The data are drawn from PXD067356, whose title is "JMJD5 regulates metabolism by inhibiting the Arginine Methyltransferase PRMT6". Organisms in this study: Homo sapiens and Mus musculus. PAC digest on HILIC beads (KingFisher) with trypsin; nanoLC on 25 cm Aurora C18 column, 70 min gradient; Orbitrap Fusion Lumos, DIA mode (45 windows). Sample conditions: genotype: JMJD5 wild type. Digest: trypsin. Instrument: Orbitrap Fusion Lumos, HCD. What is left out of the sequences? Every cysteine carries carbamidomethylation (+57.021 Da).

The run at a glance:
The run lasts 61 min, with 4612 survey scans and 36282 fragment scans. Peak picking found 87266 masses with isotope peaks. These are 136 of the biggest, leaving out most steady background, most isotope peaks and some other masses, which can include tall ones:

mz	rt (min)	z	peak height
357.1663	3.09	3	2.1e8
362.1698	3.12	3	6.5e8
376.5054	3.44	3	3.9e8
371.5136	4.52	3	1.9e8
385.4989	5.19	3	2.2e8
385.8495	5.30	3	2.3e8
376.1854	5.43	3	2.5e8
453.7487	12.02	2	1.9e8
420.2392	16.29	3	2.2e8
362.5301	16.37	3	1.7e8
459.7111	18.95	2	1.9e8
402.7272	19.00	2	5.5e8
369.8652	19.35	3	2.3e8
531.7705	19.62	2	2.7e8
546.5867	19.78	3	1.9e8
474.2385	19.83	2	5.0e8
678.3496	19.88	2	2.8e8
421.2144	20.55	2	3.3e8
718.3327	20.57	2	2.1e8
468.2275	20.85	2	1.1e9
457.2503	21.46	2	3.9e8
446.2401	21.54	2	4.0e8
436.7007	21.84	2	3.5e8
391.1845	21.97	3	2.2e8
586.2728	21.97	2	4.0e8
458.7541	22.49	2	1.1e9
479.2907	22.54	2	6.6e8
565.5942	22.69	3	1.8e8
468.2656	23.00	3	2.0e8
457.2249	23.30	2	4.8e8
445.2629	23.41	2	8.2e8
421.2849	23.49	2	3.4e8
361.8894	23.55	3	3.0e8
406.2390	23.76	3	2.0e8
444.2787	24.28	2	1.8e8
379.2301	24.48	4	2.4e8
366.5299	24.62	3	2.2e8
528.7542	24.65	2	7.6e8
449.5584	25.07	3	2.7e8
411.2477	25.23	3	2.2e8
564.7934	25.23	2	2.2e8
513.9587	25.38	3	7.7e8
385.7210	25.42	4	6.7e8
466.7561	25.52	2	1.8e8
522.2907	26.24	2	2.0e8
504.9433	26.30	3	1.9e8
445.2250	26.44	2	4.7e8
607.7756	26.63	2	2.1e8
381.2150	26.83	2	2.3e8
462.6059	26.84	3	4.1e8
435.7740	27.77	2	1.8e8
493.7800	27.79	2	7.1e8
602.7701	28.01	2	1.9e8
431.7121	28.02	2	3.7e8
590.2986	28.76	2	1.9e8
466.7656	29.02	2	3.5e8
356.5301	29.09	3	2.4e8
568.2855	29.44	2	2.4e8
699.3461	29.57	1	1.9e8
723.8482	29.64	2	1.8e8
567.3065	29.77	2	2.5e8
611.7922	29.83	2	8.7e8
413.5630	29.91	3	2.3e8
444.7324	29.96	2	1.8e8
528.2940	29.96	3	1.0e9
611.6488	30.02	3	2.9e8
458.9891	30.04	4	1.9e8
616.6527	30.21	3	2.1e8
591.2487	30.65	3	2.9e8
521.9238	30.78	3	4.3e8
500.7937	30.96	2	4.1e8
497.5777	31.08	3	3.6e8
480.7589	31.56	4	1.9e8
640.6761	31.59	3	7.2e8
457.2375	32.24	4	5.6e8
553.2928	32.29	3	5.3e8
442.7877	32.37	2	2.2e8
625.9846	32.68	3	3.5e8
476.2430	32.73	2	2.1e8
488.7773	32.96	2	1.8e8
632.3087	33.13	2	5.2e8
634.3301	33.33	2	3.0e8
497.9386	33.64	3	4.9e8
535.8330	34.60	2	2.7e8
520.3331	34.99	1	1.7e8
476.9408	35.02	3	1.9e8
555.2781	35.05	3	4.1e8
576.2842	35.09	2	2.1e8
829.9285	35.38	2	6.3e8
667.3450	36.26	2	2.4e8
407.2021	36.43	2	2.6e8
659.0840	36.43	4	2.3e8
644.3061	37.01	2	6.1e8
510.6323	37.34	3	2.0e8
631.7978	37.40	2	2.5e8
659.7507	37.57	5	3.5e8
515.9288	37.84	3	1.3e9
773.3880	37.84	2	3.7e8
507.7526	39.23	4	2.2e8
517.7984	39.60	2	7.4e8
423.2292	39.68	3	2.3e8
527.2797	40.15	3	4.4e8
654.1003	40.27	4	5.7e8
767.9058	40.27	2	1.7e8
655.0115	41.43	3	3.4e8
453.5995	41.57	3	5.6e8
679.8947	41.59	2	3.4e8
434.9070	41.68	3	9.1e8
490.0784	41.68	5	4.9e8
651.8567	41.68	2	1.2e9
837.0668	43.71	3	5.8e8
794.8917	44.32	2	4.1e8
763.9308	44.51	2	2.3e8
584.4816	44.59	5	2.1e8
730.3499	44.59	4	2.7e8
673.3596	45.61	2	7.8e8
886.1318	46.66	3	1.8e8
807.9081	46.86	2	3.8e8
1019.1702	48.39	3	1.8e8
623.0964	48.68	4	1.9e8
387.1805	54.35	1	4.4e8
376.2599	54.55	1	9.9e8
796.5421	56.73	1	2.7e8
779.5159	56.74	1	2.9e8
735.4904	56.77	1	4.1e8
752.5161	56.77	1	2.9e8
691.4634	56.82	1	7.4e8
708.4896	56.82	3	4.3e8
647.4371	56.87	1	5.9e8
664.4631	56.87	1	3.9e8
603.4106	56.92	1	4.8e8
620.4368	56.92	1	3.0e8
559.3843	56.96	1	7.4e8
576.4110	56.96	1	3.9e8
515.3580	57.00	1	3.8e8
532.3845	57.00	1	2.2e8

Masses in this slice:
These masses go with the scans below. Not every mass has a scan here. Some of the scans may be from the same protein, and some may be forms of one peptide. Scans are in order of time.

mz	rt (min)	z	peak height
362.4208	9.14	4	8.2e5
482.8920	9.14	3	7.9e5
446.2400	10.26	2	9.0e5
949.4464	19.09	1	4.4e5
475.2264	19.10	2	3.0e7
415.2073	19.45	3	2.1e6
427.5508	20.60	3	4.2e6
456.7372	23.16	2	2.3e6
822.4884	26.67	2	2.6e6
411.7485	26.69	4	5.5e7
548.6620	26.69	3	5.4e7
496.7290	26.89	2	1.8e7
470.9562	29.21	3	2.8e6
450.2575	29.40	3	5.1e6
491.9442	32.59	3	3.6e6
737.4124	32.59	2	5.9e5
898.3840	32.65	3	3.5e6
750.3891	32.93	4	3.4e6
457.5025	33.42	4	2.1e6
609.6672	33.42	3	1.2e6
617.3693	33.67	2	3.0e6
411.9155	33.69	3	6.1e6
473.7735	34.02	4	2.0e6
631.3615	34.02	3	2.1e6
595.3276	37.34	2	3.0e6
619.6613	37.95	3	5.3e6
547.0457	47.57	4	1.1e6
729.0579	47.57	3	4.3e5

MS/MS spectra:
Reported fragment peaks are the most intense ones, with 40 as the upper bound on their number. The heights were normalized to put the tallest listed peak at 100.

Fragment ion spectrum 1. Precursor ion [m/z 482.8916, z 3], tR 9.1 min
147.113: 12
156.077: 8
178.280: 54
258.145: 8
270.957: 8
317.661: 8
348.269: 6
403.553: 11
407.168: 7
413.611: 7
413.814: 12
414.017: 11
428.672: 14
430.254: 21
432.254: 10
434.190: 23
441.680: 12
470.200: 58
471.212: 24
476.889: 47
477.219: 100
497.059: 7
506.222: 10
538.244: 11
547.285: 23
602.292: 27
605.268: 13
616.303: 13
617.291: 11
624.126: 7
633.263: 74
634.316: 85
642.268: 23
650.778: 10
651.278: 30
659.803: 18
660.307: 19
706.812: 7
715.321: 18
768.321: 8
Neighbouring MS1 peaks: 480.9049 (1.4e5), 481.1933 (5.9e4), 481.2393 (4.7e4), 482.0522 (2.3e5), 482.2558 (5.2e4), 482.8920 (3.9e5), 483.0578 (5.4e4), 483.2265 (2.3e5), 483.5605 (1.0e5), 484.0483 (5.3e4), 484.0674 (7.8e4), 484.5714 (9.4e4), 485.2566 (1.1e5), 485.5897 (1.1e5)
Peptide candidates: {"QDSRYYSDREK": "confident, 99%"}
From: Chromodomain-helicase-DNA-binding protein 1 (CHD1, O14646)
Fragment ions:
147.113	y1
432.254	y3
547.285	y4
634.316	y5
317.661	y5(2+)
602.292	y9(2+)
659.803	y10(2+)
650.778	b10(2+)
258.145	y2-18
616.303	y5-18
617.291	y5-17
470.200	b4-17
633.263	b5-17
642.268	b10-17(2+)
476.889	p-18(3+)
477.219	p-17(3+)
660.307	y10(2+) 13C

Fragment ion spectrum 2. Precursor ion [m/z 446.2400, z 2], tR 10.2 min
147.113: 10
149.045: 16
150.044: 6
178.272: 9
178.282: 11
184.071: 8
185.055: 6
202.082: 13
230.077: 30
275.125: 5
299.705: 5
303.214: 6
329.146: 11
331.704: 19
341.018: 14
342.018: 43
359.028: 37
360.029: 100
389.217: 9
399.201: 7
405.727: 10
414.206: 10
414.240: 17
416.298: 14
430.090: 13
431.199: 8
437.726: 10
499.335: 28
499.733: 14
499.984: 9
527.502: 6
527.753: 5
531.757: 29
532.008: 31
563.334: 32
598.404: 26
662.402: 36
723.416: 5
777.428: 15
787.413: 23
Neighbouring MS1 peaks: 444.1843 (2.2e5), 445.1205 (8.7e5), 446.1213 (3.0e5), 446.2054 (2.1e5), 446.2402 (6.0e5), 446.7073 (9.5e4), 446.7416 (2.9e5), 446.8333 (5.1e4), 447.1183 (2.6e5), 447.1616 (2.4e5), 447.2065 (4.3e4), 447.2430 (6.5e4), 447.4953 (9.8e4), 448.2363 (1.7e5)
Peptide candidates: {"NDVM(ox)IRK": "confident, 99%"}
From: Protein mago nashi homolog 2 (MAGOHB, Q96A72) (or a close relative)
Fragment ions:
147.113	y1
303.214	y2
416.298	y3
563.334	y4
662.402	y5
331.704	y5(2+)
777.428	y6
389.217	y6(2+)
230.077	b2
329.146	b3
499.335	y4-64
598.404	y5-64
299.705	y5-64(2+)
202.082	a2
414.240	p-64(2+)
437.726	p-17(2+)

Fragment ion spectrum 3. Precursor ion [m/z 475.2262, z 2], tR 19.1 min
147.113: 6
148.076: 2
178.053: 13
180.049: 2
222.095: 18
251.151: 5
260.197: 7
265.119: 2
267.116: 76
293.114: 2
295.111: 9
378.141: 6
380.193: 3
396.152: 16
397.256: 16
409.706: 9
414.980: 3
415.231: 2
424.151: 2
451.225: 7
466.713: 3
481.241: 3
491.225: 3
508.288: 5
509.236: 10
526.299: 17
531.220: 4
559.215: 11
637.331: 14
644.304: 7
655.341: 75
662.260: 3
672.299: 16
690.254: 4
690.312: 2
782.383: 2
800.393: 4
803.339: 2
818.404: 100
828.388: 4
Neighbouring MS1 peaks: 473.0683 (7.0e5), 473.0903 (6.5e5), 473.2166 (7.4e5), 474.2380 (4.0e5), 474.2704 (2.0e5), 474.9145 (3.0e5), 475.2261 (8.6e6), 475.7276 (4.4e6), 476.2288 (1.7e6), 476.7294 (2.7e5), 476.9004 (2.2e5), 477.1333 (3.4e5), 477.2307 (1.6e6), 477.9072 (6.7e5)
Peptide candidates: {"MYEEHLK": "confident, 99%"}
From: Enhancer of rudimentary homolog (ERH, P84090)
Fragment ions:
147.113	y1
260.197	y2
397.256	y3
526.299	y4
655.341	y5
818.404	y6
409.706	y6(2+)
295.111	b2
424.151	b3
690.254	b5
803.339	b6
508.288	y4-18
637.331	y5-18
800.393	y6-18
267.116	a2
662.260	a5
466.713	p-17(2+)
251.151	internal HL
265.119	internal YE-28
293.114	internal YE
378.141	internal EEH-18
380.193	internal EHL
396.152	internal EEH
509.236	internal EEHL
559.215	internal YEEH

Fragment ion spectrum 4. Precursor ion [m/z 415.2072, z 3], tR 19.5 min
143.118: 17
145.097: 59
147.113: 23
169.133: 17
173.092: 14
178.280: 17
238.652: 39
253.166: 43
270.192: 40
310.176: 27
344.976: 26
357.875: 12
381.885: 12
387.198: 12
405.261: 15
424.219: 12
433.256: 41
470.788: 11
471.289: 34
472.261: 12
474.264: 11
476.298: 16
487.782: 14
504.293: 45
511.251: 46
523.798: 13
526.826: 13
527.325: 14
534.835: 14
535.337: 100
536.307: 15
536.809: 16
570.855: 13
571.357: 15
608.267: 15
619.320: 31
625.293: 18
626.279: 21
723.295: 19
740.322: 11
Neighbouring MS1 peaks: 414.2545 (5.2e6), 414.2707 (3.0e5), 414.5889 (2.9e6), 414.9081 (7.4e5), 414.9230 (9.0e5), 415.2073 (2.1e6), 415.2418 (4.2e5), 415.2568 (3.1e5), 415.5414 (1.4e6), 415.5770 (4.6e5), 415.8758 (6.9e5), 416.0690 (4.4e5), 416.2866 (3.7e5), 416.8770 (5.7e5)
Peptide candidates: {"LRYAN(deam)NSNYK": "leaning, 80%", "LRYANN(deam)SNYK": "doubtful, 15%"}
Positional isomers that this scan does not fully resolve.
From: Protein mago nashi homolog 2 (MAGOHB, Q96A72) (or a close relative)
Fragment ions, taking the likeliest candidate:
147.113	y1
310.176	y2
424.219	y3
511.251	y4
625.293	y5
740.322	y6
270.192	b2
433.256	b3
504.293	b4
619.320	b5
608.267	y5-17
723.295	y6-17
253.166	b2-17
405.261	a3
476.298	a4

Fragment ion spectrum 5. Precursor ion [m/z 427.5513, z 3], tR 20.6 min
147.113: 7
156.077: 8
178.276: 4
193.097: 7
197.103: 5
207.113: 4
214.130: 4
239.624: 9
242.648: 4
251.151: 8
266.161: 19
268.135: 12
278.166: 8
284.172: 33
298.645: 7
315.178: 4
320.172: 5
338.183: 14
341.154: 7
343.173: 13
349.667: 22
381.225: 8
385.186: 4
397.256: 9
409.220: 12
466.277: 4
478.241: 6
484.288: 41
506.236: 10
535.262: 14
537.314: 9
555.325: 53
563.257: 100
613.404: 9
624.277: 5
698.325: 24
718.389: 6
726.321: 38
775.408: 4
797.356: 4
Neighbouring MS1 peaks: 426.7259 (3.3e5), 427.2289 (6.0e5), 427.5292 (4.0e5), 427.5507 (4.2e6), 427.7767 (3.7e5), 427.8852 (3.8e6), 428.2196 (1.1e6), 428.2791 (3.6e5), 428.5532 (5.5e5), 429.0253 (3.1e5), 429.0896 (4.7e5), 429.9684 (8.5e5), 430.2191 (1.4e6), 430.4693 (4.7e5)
Peptide candidates: {"GREYGYASLHK": "confident, 99%"}
From: Chromodomain-helicase-DNA-binding protein 1 (CHD1, O14646)
Fragment ions:
147.113	y1
284.172	y2
397.256	y3
484.288	y4
242.648	y4(2+)
555.325	y5
278.166	y5(2+)
718.389	y6
775.408	y7
214.130	b2
343.173	b3
506.236	b4
563.257	b5
726.321	b6
797.356	b7
266.161	y2-18
466.277	y4-18
537.314	y5-18
197.103	b2-17
315.178	a3
478.241	a4
535.262	a5
698.325	a6
251.151	internal LH
320.172	internal SLH-18
338.183	internal SLH
409.220	internal ASLH

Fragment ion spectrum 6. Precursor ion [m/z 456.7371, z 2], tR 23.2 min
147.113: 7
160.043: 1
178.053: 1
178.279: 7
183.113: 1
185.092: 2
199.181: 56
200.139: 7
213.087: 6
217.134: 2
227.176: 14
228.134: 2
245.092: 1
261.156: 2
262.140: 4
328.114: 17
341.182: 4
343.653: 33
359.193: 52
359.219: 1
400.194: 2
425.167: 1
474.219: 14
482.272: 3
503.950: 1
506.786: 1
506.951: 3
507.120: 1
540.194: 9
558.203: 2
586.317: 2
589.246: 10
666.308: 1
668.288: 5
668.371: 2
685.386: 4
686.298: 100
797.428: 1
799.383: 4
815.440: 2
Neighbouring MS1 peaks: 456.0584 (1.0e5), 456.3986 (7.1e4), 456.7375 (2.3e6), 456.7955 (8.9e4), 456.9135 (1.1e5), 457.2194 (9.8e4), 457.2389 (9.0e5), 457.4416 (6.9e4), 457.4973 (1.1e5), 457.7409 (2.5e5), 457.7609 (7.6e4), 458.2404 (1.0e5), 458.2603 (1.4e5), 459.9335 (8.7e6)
Peptide candidates: {"ILPDDPDK": "confident, 99%"}
From: Chromodomain-helicase-DNA-binding protein 1 (CHD1, O14646)
Fragment ions:
147.113	y1
262.140	y2
359.193	y3
474.219	y4
589.246	y5
686.298	y6
343.653	y6(2+)
799.383	y7
400.194	y7(2+)
227.176	b2
341.182	y3-18
668.288	y6-18
199.181	a2
185.092	internal PD-28
213.087	internal PD
328.114	internal PDD
425.167	internal PDDP
540.194	internal PDDPD

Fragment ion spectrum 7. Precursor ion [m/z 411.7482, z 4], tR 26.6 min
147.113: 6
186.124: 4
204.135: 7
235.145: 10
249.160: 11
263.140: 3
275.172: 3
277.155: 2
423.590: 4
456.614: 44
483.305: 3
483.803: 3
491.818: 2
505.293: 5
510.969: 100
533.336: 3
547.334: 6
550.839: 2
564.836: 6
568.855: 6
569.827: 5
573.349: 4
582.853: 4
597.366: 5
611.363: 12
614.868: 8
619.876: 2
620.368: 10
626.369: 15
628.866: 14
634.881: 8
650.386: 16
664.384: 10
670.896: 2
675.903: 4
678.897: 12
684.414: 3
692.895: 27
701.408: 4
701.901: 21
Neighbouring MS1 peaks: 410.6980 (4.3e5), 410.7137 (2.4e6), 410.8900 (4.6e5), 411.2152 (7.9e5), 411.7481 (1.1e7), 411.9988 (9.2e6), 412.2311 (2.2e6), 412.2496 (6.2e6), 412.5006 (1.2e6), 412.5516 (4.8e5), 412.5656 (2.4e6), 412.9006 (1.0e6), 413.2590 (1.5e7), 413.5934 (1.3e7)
Peptide candidates: {"IYVLLRRQAQQAGK": "fairly confident, 90%"}
From: Enhancer of rudimentary homolog (ERH, P84090)
Fragment ions:
147.113	y1
204.135	y2
275.172	y3
634.881	y11(2+)
423.590	y11(3+)
684.414	y12(2+)
456.614	y12(3+)
510.969	y13(3+)
277.155	b2
186.124	y2-18
569.827	y10-17(2+)
626.369	y11-17(2+)
675.903	y12-17(2+)
249.160	a2
235.145	internal YV-28
263.140	internal YV

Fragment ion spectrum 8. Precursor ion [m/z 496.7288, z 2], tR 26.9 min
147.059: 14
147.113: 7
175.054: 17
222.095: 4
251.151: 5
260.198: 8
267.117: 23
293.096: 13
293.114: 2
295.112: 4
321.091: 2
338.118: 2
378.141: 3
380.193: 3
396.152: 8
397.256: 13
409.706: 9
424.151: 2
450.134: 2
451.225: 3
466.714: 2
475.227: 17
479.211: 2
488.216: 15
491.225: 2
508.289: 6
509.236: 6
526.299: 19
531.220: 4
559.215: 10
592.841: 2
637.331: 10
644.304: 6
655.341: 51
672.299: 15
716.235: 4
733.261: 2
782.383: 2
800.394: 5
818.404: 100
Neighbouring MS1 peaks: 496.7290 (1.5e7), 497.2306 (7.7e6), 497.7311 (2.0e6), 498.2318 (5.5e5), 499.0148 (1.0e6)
Relative to scan 3, the neutral mass is about 43.01 Da heavier. Recurring here: that scan's y1, y2, y3, y4, y5, y6 and y6(2+). Shifted by that mass: scan 3's b2 to 338.118, b5 to 733.261.
Peptide candidates: {"(carb)-MYEEHLK": "fairly confident, 90%"}
From: Enhancer of rudimentary homolog (ERH, P84090)
Fragment ions:
147.113	y1
260.198	y2
397.256	y3
526.299	y4
655.341	y5
818.404	y6
409.706	y6(2+)
175.054	b1
338.118	b2
733.261	b5
508.289	y4-18
637.331	y5-18
800.394	y6-18
147.059	a1
488.216	p-17(2+)
251.151	internal HL
293.114	internal YE
378.141	internal EEH-18
380.193	internal EHL
396.152	internal EEH
509.236	internal EEHL
559.215	internal YEEH

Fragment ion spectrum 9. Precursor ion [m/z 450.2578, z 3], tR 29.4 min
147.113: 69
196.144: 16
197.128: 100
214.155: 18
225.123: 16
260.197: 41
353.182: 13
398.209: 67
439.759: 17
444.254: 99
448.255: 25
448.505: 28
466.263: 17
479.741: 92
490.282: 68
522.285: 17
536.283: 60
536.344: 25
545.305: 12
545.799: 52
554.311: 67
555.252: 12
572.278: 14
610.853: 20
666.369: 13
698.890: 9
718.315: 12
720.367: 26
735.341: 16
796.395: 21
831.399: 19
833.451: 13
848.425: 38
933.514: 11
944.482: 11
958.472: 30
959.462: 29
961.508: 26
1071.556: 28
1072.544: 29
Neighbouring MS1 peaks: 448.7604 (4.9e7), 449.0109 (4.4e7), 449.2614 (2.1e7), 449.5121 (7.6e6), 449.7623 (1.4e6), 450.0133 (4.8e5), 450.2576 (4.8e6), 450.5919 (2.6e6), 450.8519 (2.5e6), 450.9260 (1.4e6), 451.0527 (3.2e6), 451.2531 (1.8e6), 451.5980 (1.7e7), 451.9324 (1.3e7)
Peptide candidates: {"QLQTRADYLIK": "leaning, 70%", "QLQTRADYLLK": "doubtful, 25%"}
Mass alone cannot separate the I and L versions.
From: Chromodomain-helicase-DNA-binding protein 1 (CHD1, O14646) (or a close relative)
Fragment ions, taking the likeliest candidate:
147.113	y1
260.197	y2
536.344	y4
439.759	y7(2+)
490.282	y8(2+)
554.311	y9(2+)
610.853	y10(2+)
545.305	y9-18(2+)
545.799	y9-17(2+)
225.123	b2-17
353.182	b3-17
796.395	b7-17
398.209	b7-18(2+)
958.472	b8-18
959.462	b8-17
479.741	b8-18(2+)
1071.556	b9-18
1072.544	b9-17
536.283	b9-18(2+)
214.155	a2
444.254	p-18(3+)

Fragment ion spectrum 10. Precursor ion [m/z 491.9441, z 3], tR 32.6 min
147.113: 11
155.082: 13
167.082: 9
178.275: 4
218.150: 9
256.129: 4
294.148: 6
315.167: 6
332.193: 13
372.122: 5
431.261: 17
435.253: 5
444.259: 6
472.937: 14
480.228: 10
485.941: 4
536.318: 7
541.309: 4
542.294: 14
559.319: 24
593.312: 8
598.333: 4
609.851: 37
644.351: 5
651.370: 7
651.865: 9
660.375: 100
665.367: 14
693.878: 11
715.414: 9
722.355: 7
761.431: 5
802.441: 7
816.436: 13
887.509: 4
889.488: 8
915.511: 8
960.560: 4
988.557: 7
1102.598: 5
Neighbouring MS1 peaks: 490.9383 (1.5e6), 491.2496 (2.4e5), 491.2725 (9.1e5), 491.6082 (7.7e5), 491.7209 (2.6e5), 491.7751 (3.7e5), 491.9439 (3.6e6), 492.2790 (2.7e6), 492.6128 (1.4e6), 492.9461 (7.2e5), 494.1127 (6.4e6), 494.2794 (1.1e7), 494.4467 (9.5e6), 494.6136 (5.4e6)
Peptide candidates: {"GPTFRISGVQVNAK": "confident, 99%"}
From: Chromodomain-helicase-DNA-binding protein 1 (CHD1, O14646)
Fragment ions:
147.113	y1
218.150	y2
332.193	y3
431.261	y4
559.319	y5
715.414	y7
802.441	y8
536.318	y10(2+)
609.851	y11(2+)
660.375	y12(2+)
472.937	y13(3+)
155.082	b2
256.129	b3
816.436	b8
915.511	b9
315.167	y3-17
542.294	y5-17
651.370	y12-18(2+)
651.865	y12-17(2+)
887.509	a9
485.941	p-18(3+)

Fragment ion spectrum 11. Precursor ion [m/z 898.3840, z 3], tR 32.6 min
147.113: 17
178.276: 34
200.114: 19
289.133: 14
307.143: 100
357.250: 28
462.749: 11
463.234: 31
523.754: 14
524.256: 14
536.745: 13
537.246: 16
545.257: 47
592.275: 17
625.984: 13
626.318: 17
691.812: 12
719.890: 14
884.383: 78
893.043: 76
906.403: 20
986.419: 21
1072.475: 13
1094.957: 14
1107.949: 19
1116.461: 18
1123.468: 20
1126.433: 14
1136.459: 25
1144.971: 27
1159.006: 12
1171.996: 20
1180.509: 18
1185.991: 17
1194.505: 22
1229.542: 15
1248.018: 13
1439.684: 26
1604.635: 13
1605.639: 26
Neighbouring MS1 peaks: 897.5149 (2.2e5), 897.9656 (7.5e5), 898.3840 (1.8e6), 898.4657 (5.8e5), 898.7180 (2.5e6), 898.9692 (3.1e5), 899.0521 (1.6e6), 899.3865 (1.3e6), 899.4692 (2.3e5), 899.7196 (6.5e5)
Peptide candidates: {"(carb)-RPEGRTYADYESVNECMEGVCK": "doubtful, 35%"}
From: Enhancer of rudimentary homolog (ERH, P84090), if the peptide is right
Fragment ions:
147.113	y1
307.143	y2
463.234	y4
592.275	y5
1126.433	y9
1604.635	y13
200.114	b1
545.257	b9(2+)
289.133	y2-18
1072.475	b9-17
536.745	b9-17(2+)
537.246	b9-17(2+) 13C

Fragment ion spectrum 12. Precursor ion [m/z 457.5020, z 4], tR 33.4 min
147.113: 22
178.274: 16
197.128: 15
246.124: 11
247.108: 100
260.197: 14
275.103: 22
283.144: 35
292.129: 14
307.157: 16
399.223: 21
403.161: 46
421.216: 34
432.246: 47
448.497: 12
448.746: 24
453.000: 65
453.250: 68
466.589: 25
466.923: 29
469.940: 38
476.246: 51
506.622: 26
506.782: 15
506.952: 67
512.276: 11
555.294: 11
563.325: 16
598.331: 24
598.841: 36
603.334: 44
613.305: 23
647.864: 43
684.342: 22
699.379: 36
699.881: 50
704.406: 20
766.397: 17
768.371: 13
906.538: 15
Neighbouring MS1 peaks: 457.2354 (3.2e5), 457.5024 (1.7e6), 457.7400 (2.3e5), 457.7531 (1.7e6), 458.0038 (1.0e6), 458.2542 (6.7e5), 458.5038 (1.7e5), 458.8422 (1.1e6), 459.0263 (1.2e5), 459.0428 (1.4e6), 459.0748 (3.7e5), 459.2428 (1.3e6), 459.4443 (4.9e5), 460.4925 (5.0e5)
Peptide candidates: {"QYQIVERIIAHSNQK": "confident, 99%"}
From: Chromodomain-helicase-DNA-binding protein 1 (CHD1, O14646)
Fragment ions:
147.113	y1
476.246	y4
613.305	y5
307.157	y5(2+)
684.342	y6
598.331	y10(2+)
647.864	y11(2+)
432.246	y11(3+)
704.406	y12(2+)
469.940	y12(3+)
292.129	b2
275.103	b2-17
403.161	b3-17
506.782	b8-18(2+)
563.325	b9-18(2+)
598.841	b10-18(2+)
453.000	p-18(4+)
453.250	p-17(4+)

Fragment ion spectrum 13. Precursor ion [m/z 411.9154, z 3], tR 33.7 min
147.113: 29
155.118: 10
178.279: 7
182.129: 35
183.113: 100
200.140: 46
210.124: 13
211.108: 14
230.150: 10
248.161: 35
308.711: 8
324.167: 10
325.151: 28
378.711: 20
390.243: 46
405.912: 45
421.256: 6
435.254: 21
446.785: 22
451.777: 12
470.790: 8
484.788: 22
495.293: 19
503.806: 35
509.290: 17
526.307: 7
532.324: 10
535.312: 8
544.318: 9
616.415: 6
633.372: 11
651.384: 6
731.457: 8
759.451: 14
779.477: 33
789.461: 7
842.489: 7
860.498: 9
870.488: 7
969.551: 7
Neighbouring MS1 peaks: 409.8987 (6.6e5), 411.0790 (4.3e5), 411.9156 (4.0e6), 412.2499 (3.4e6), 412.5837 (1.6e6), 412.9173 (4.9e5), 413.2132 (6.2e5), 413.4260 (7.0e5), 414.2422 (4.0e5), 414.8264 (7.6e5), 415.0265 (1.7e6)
Peptide candidates: {"QVNIYRLVTK": "confident, 99%"}
From: Chromodomain-helicase-DNA-binding protein 1 (CHD1, O14646) (or a close relative)
Fragment ions:
147.113	y1
248.161	y2
616.415	y5
308.711	y5(2+)
779.477	y6
390.243	y6(2+)
446.785	y7(2+)
503.806	y8(2+)
544.318	b9(2+)
230.150	y2-18
495.293	y8-17(2+)
210.124	b2-18
211.108	b2-17
324.167	b3-18
325.151	b3-17
378.711	b6-18(2+)
870.488	b7-17
435.254	b7-18(2+)
969.551	b8-17
484.788	b8-18(2+)
535.312	b9-18(2+)
200.140	a2
405.912	p-18(3+)
532.324	internal YRLV

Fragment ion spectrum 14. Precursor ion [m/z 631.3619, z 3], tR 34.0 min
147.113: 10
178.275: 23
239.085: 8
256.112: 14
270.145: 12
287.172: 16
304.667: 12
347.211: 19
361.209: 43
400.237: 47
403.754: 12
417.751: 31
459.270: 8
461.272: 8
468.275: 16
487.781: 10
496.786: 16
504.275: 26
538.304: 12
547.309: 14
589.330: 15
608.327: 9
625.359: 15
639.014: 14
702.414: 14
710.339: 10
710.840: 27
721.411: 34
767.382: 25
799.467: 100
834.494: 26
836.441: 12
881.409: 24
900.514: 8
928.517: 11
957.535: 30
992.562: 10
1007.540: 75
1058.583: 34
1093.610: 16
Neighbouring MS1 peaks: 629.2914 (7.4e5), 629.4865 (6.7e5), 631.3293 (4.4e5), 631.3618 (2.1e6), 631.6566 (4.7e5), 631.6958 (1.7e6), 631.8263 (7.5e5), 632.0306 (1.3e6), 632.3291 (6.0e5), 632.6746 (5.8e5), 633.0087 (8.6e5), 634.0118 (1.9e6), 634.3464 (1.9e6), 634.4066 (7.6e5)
Peptide candidates: {"SNHRLLITGTPLQNSLK": "confident, 99%"}
From: Chromodomain-helicase-DNA-binding protein 1 (CHD1, O14646) (or a close relative)
Fragment ions:
147.113	y1
461.272	y4
589.330	y5
702.414	y6
799.467	y7
400.237	y7(2+)
900.514	y8
957.535	y9
1058.583	y10
608.327	b5
304.667	b5(2+)
721.411	b6
361.209	b6(2+)
834.494	b7
417.751	b7(2+)
468.275	b8(2+)
992.562	b9
496.786	b9(2+)
1093.610	b10
547.309	b10(2+)
459.270	b8-18(2+)
487.781	b9-18(2+)
538.304	b10-18(2+)
625.359	p-18(3+)

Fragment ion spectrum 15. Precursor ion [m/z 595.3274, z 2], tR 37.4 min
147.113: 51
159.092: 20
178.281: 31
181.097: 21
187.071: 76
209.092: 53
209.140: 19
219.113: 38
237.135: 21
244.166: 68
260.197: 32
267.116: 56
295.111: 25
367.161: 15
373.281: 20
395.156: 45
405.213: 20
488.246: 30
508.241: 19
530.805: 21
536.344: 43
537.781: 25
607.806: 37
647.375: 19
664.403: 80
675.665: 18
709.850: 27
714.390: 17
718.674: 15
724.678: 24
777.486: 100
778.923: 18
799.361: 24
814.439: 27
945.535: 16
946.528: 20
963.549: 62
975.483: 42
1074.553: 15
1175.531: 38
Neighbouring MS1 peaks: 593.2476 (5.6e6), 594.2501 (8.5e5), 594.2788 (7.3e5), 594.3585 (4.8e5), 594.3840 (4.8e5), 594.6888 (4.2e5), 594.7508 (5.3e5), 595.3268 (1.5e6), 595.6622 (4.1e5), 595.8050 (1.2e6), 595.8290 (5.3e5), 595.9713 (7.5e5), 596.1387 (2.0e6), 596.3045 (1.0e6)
Peptide candidates: {"EPGEIQYLIK": "confident, 99%"}
From: Chromodomain-helicase-DNA-binding protein 1 (CHD1, O14646)
Fragment ions:
147.113	y1
260.197	y2
373.281	y3
536.344	y4
664.403	y5
777.486	y6
963.549	y8
530.805	y9(2+)
647.375	y5-17
945.535	y8-18
946.528	y8-17
209.092	b2-18
395.156	b4-18
508.241	b5-18
799.361	b7-18
187.071	internal GE
405.213	internal IQY

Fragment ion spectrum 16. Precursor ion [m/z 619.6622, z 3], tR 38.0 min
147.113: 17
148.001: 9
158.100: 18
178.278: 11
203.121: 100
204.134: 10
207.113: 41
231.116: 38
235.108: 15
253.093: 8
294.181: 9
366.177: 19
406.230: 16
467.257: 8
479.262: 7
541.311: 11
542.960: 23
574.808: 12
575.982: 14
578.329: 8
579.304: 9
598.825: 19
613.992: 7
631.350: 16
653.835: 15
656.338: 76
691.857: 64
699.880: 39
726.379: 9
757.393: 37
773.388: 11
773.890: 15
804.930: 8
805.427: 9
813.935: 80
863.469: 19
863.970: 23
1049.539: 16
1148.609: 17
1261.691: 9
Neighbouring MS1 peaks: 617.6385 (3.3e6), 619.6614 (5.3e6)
Peptide candidates: {"MVLDHLVIQRMDTTGK": "confident, 99%"}
From: Chromodomain-helicase-DNA-binding protein 1 (CHD1, O14646)
Fragment ions:
147.113	y1
204.134	y2
406.230	y4
1049.539	y9
1148.609	y10
574.808	y10(2+)
1261.691	y11
631.350	y11(2+)
699.880	y12(2+)
757.393	y13(2+)
813.935	y14(2+)
542.960	y14(3+)
863.469	y15(2+)
575.982	y15(3+)
231.116	b2
726.379	b12(2+)
804.930	y14-18(2+)
805.427	y14-17(2+)
203.121	a2
613.992	p-17(3+)
253.093	internal DH
366.177	internal LDH
479.262	internal LDHL
863.970	y15(2+) 13C

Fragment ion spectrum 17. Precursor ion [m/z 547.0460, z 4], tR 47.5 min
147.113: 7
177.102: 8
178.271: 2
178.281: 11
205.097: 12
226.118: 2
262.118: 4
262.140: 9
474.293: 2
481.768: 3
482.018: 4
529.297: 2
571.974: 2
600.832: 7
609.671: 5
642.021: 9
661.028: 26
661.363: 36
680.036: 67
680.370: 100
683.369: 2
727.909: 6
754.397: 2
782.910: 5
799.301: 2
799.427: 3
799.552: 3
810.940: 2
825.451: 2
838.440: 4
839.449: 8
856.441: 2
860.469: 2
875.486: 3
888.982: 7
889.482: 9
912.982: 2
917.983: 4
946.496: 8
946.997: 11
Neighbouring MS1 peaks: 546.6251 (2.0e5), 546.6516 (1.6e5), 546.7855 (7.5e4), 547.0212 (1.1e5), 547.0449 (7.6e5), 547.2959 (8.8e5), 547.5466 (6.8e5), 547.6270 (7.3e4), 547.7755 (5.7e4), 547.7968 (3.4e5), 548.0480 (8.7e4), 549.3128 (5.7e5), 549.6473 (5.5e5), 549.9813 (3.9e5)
Peptide candidates: {"FGGPLERLDAIARDAELVDK": "confident, 99%"}
From: Chromodomain-helicase-DNA-binding protein 1 (CHD1, O14646)
Fragment ions:
147.113	y1
262.140	y2
474.293	y4
600.832	y11(2+)
571.974	y15(3+)
609.671	y16(3+)
481.768	y17(4+)
661.028	y18(3+)
680.036	y19(3+)
205.097	b2
262.118	b3
856.441	b16(2+)
912.982	b17(2+)
782.910	b15-18(2+)
177.102	a2
482.018	y17(4+) 13C
661.363	y18(3+) 13C
680.370	y19(3+) 13C

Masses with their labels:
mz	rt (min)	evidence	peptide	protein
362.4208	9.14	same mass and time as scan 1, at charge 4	QDSRYYSDREK	CHD1
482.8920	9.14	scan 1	QDSRYYSDREK	CHD1
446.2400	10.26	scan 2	NDVM(ox)IRK	MAGOHB (or a close relative)
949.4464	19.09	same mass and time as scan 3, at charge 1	MYEEHLK	ERH
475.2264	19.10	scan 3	MYEEHLK	ERH
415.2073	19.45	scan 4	LRYAN(deam)NSNYK (site uncertain)	MAGOHB (or a close relative)
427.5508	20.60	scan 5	GREYGYASLHK	CHD1
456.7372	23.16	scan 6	ILPDDPDK	CHD1
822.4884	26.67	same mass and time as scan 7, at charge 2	IYVLLRRQAQQAGK	ERH
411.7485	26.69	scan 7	IYVLLRRQAQQAGK	ERH
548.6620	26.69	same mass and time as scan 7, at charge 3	IYVLLRRQAQQAGK	ERH
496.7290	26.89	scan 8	(carb)-MYEEHLK	ERH
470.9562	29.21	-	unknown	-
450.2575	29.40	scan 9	QLQTRADYLIK (I or L uncertain)	CHD1 (or a close relative)
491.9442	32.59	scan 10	GPTFRISGVQVNAK	CHD1
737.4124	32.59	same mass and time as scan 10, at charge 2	GPTFRISGVQVNAK	CHD1
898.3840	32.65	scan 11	(carb)-RPEGRTYADYESVNECMEGVCK (only a guess)	ERH, if the peptide is right
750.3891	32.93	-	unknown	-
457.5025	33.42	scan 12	QYQIVERIIAHSNQK	CHD1
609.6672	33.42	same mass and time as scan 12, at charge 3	QYQIVERIIAHSNQK	CHD1
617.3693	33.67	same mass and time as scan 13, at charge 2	QVNIYRLVTK	CHD1 (or a close relative)
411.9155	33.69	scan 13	QVNIYRLVTK	CHD1 (or a close relative)
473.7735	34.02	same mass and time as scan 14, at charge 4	SNHRLLITGTPLQNSLK	CHD1 (or a close relative)
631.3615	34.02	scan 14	SNHRLLITGTPLQNSLK	CHD1 (or a close relative)
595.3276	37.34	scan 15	EPGEIQYLIK	CHD1
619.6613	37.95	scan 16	MVLDHLVIQRMDTTGK	CHD1
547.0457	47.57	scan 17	FGGPLERLDAIARDAELVDK	CHD1
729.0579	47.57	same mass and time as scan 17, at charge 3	FGGPLERLDAIARDAELVDK	CHD1

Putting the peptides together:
- Scans 1, 5, 6, 9, 10, 12, 13, 14, 15, 16 and 17: 11 peptides of Chromodomain-helicase-DNA-binding protein 1 (CHD1, O14646). These scans cover residues 312-321, 387-401, 635-651, 678-688, 906-915, 930-945, 1141-1160, 1199-1212, 1288-1295, 1301-1311 and 1593-1603 of its 1710 residues. 3 of the peptides could also come from a close relative.
- Scans 2 and 4: 2 peptides of Protein mago nashi homolog 2 (MAGOHB, Q96A72). These scans cover residues 34-50 of its 148 residues. Each could also come from a close relative.
- Scans 3, 7 and 8: 2 peptides of Enhancer of rudimentary homolog (ERH, P84090). These scans cover residues 35-41 and 91-104 of its 104 residues. Scan 11 may belong here too.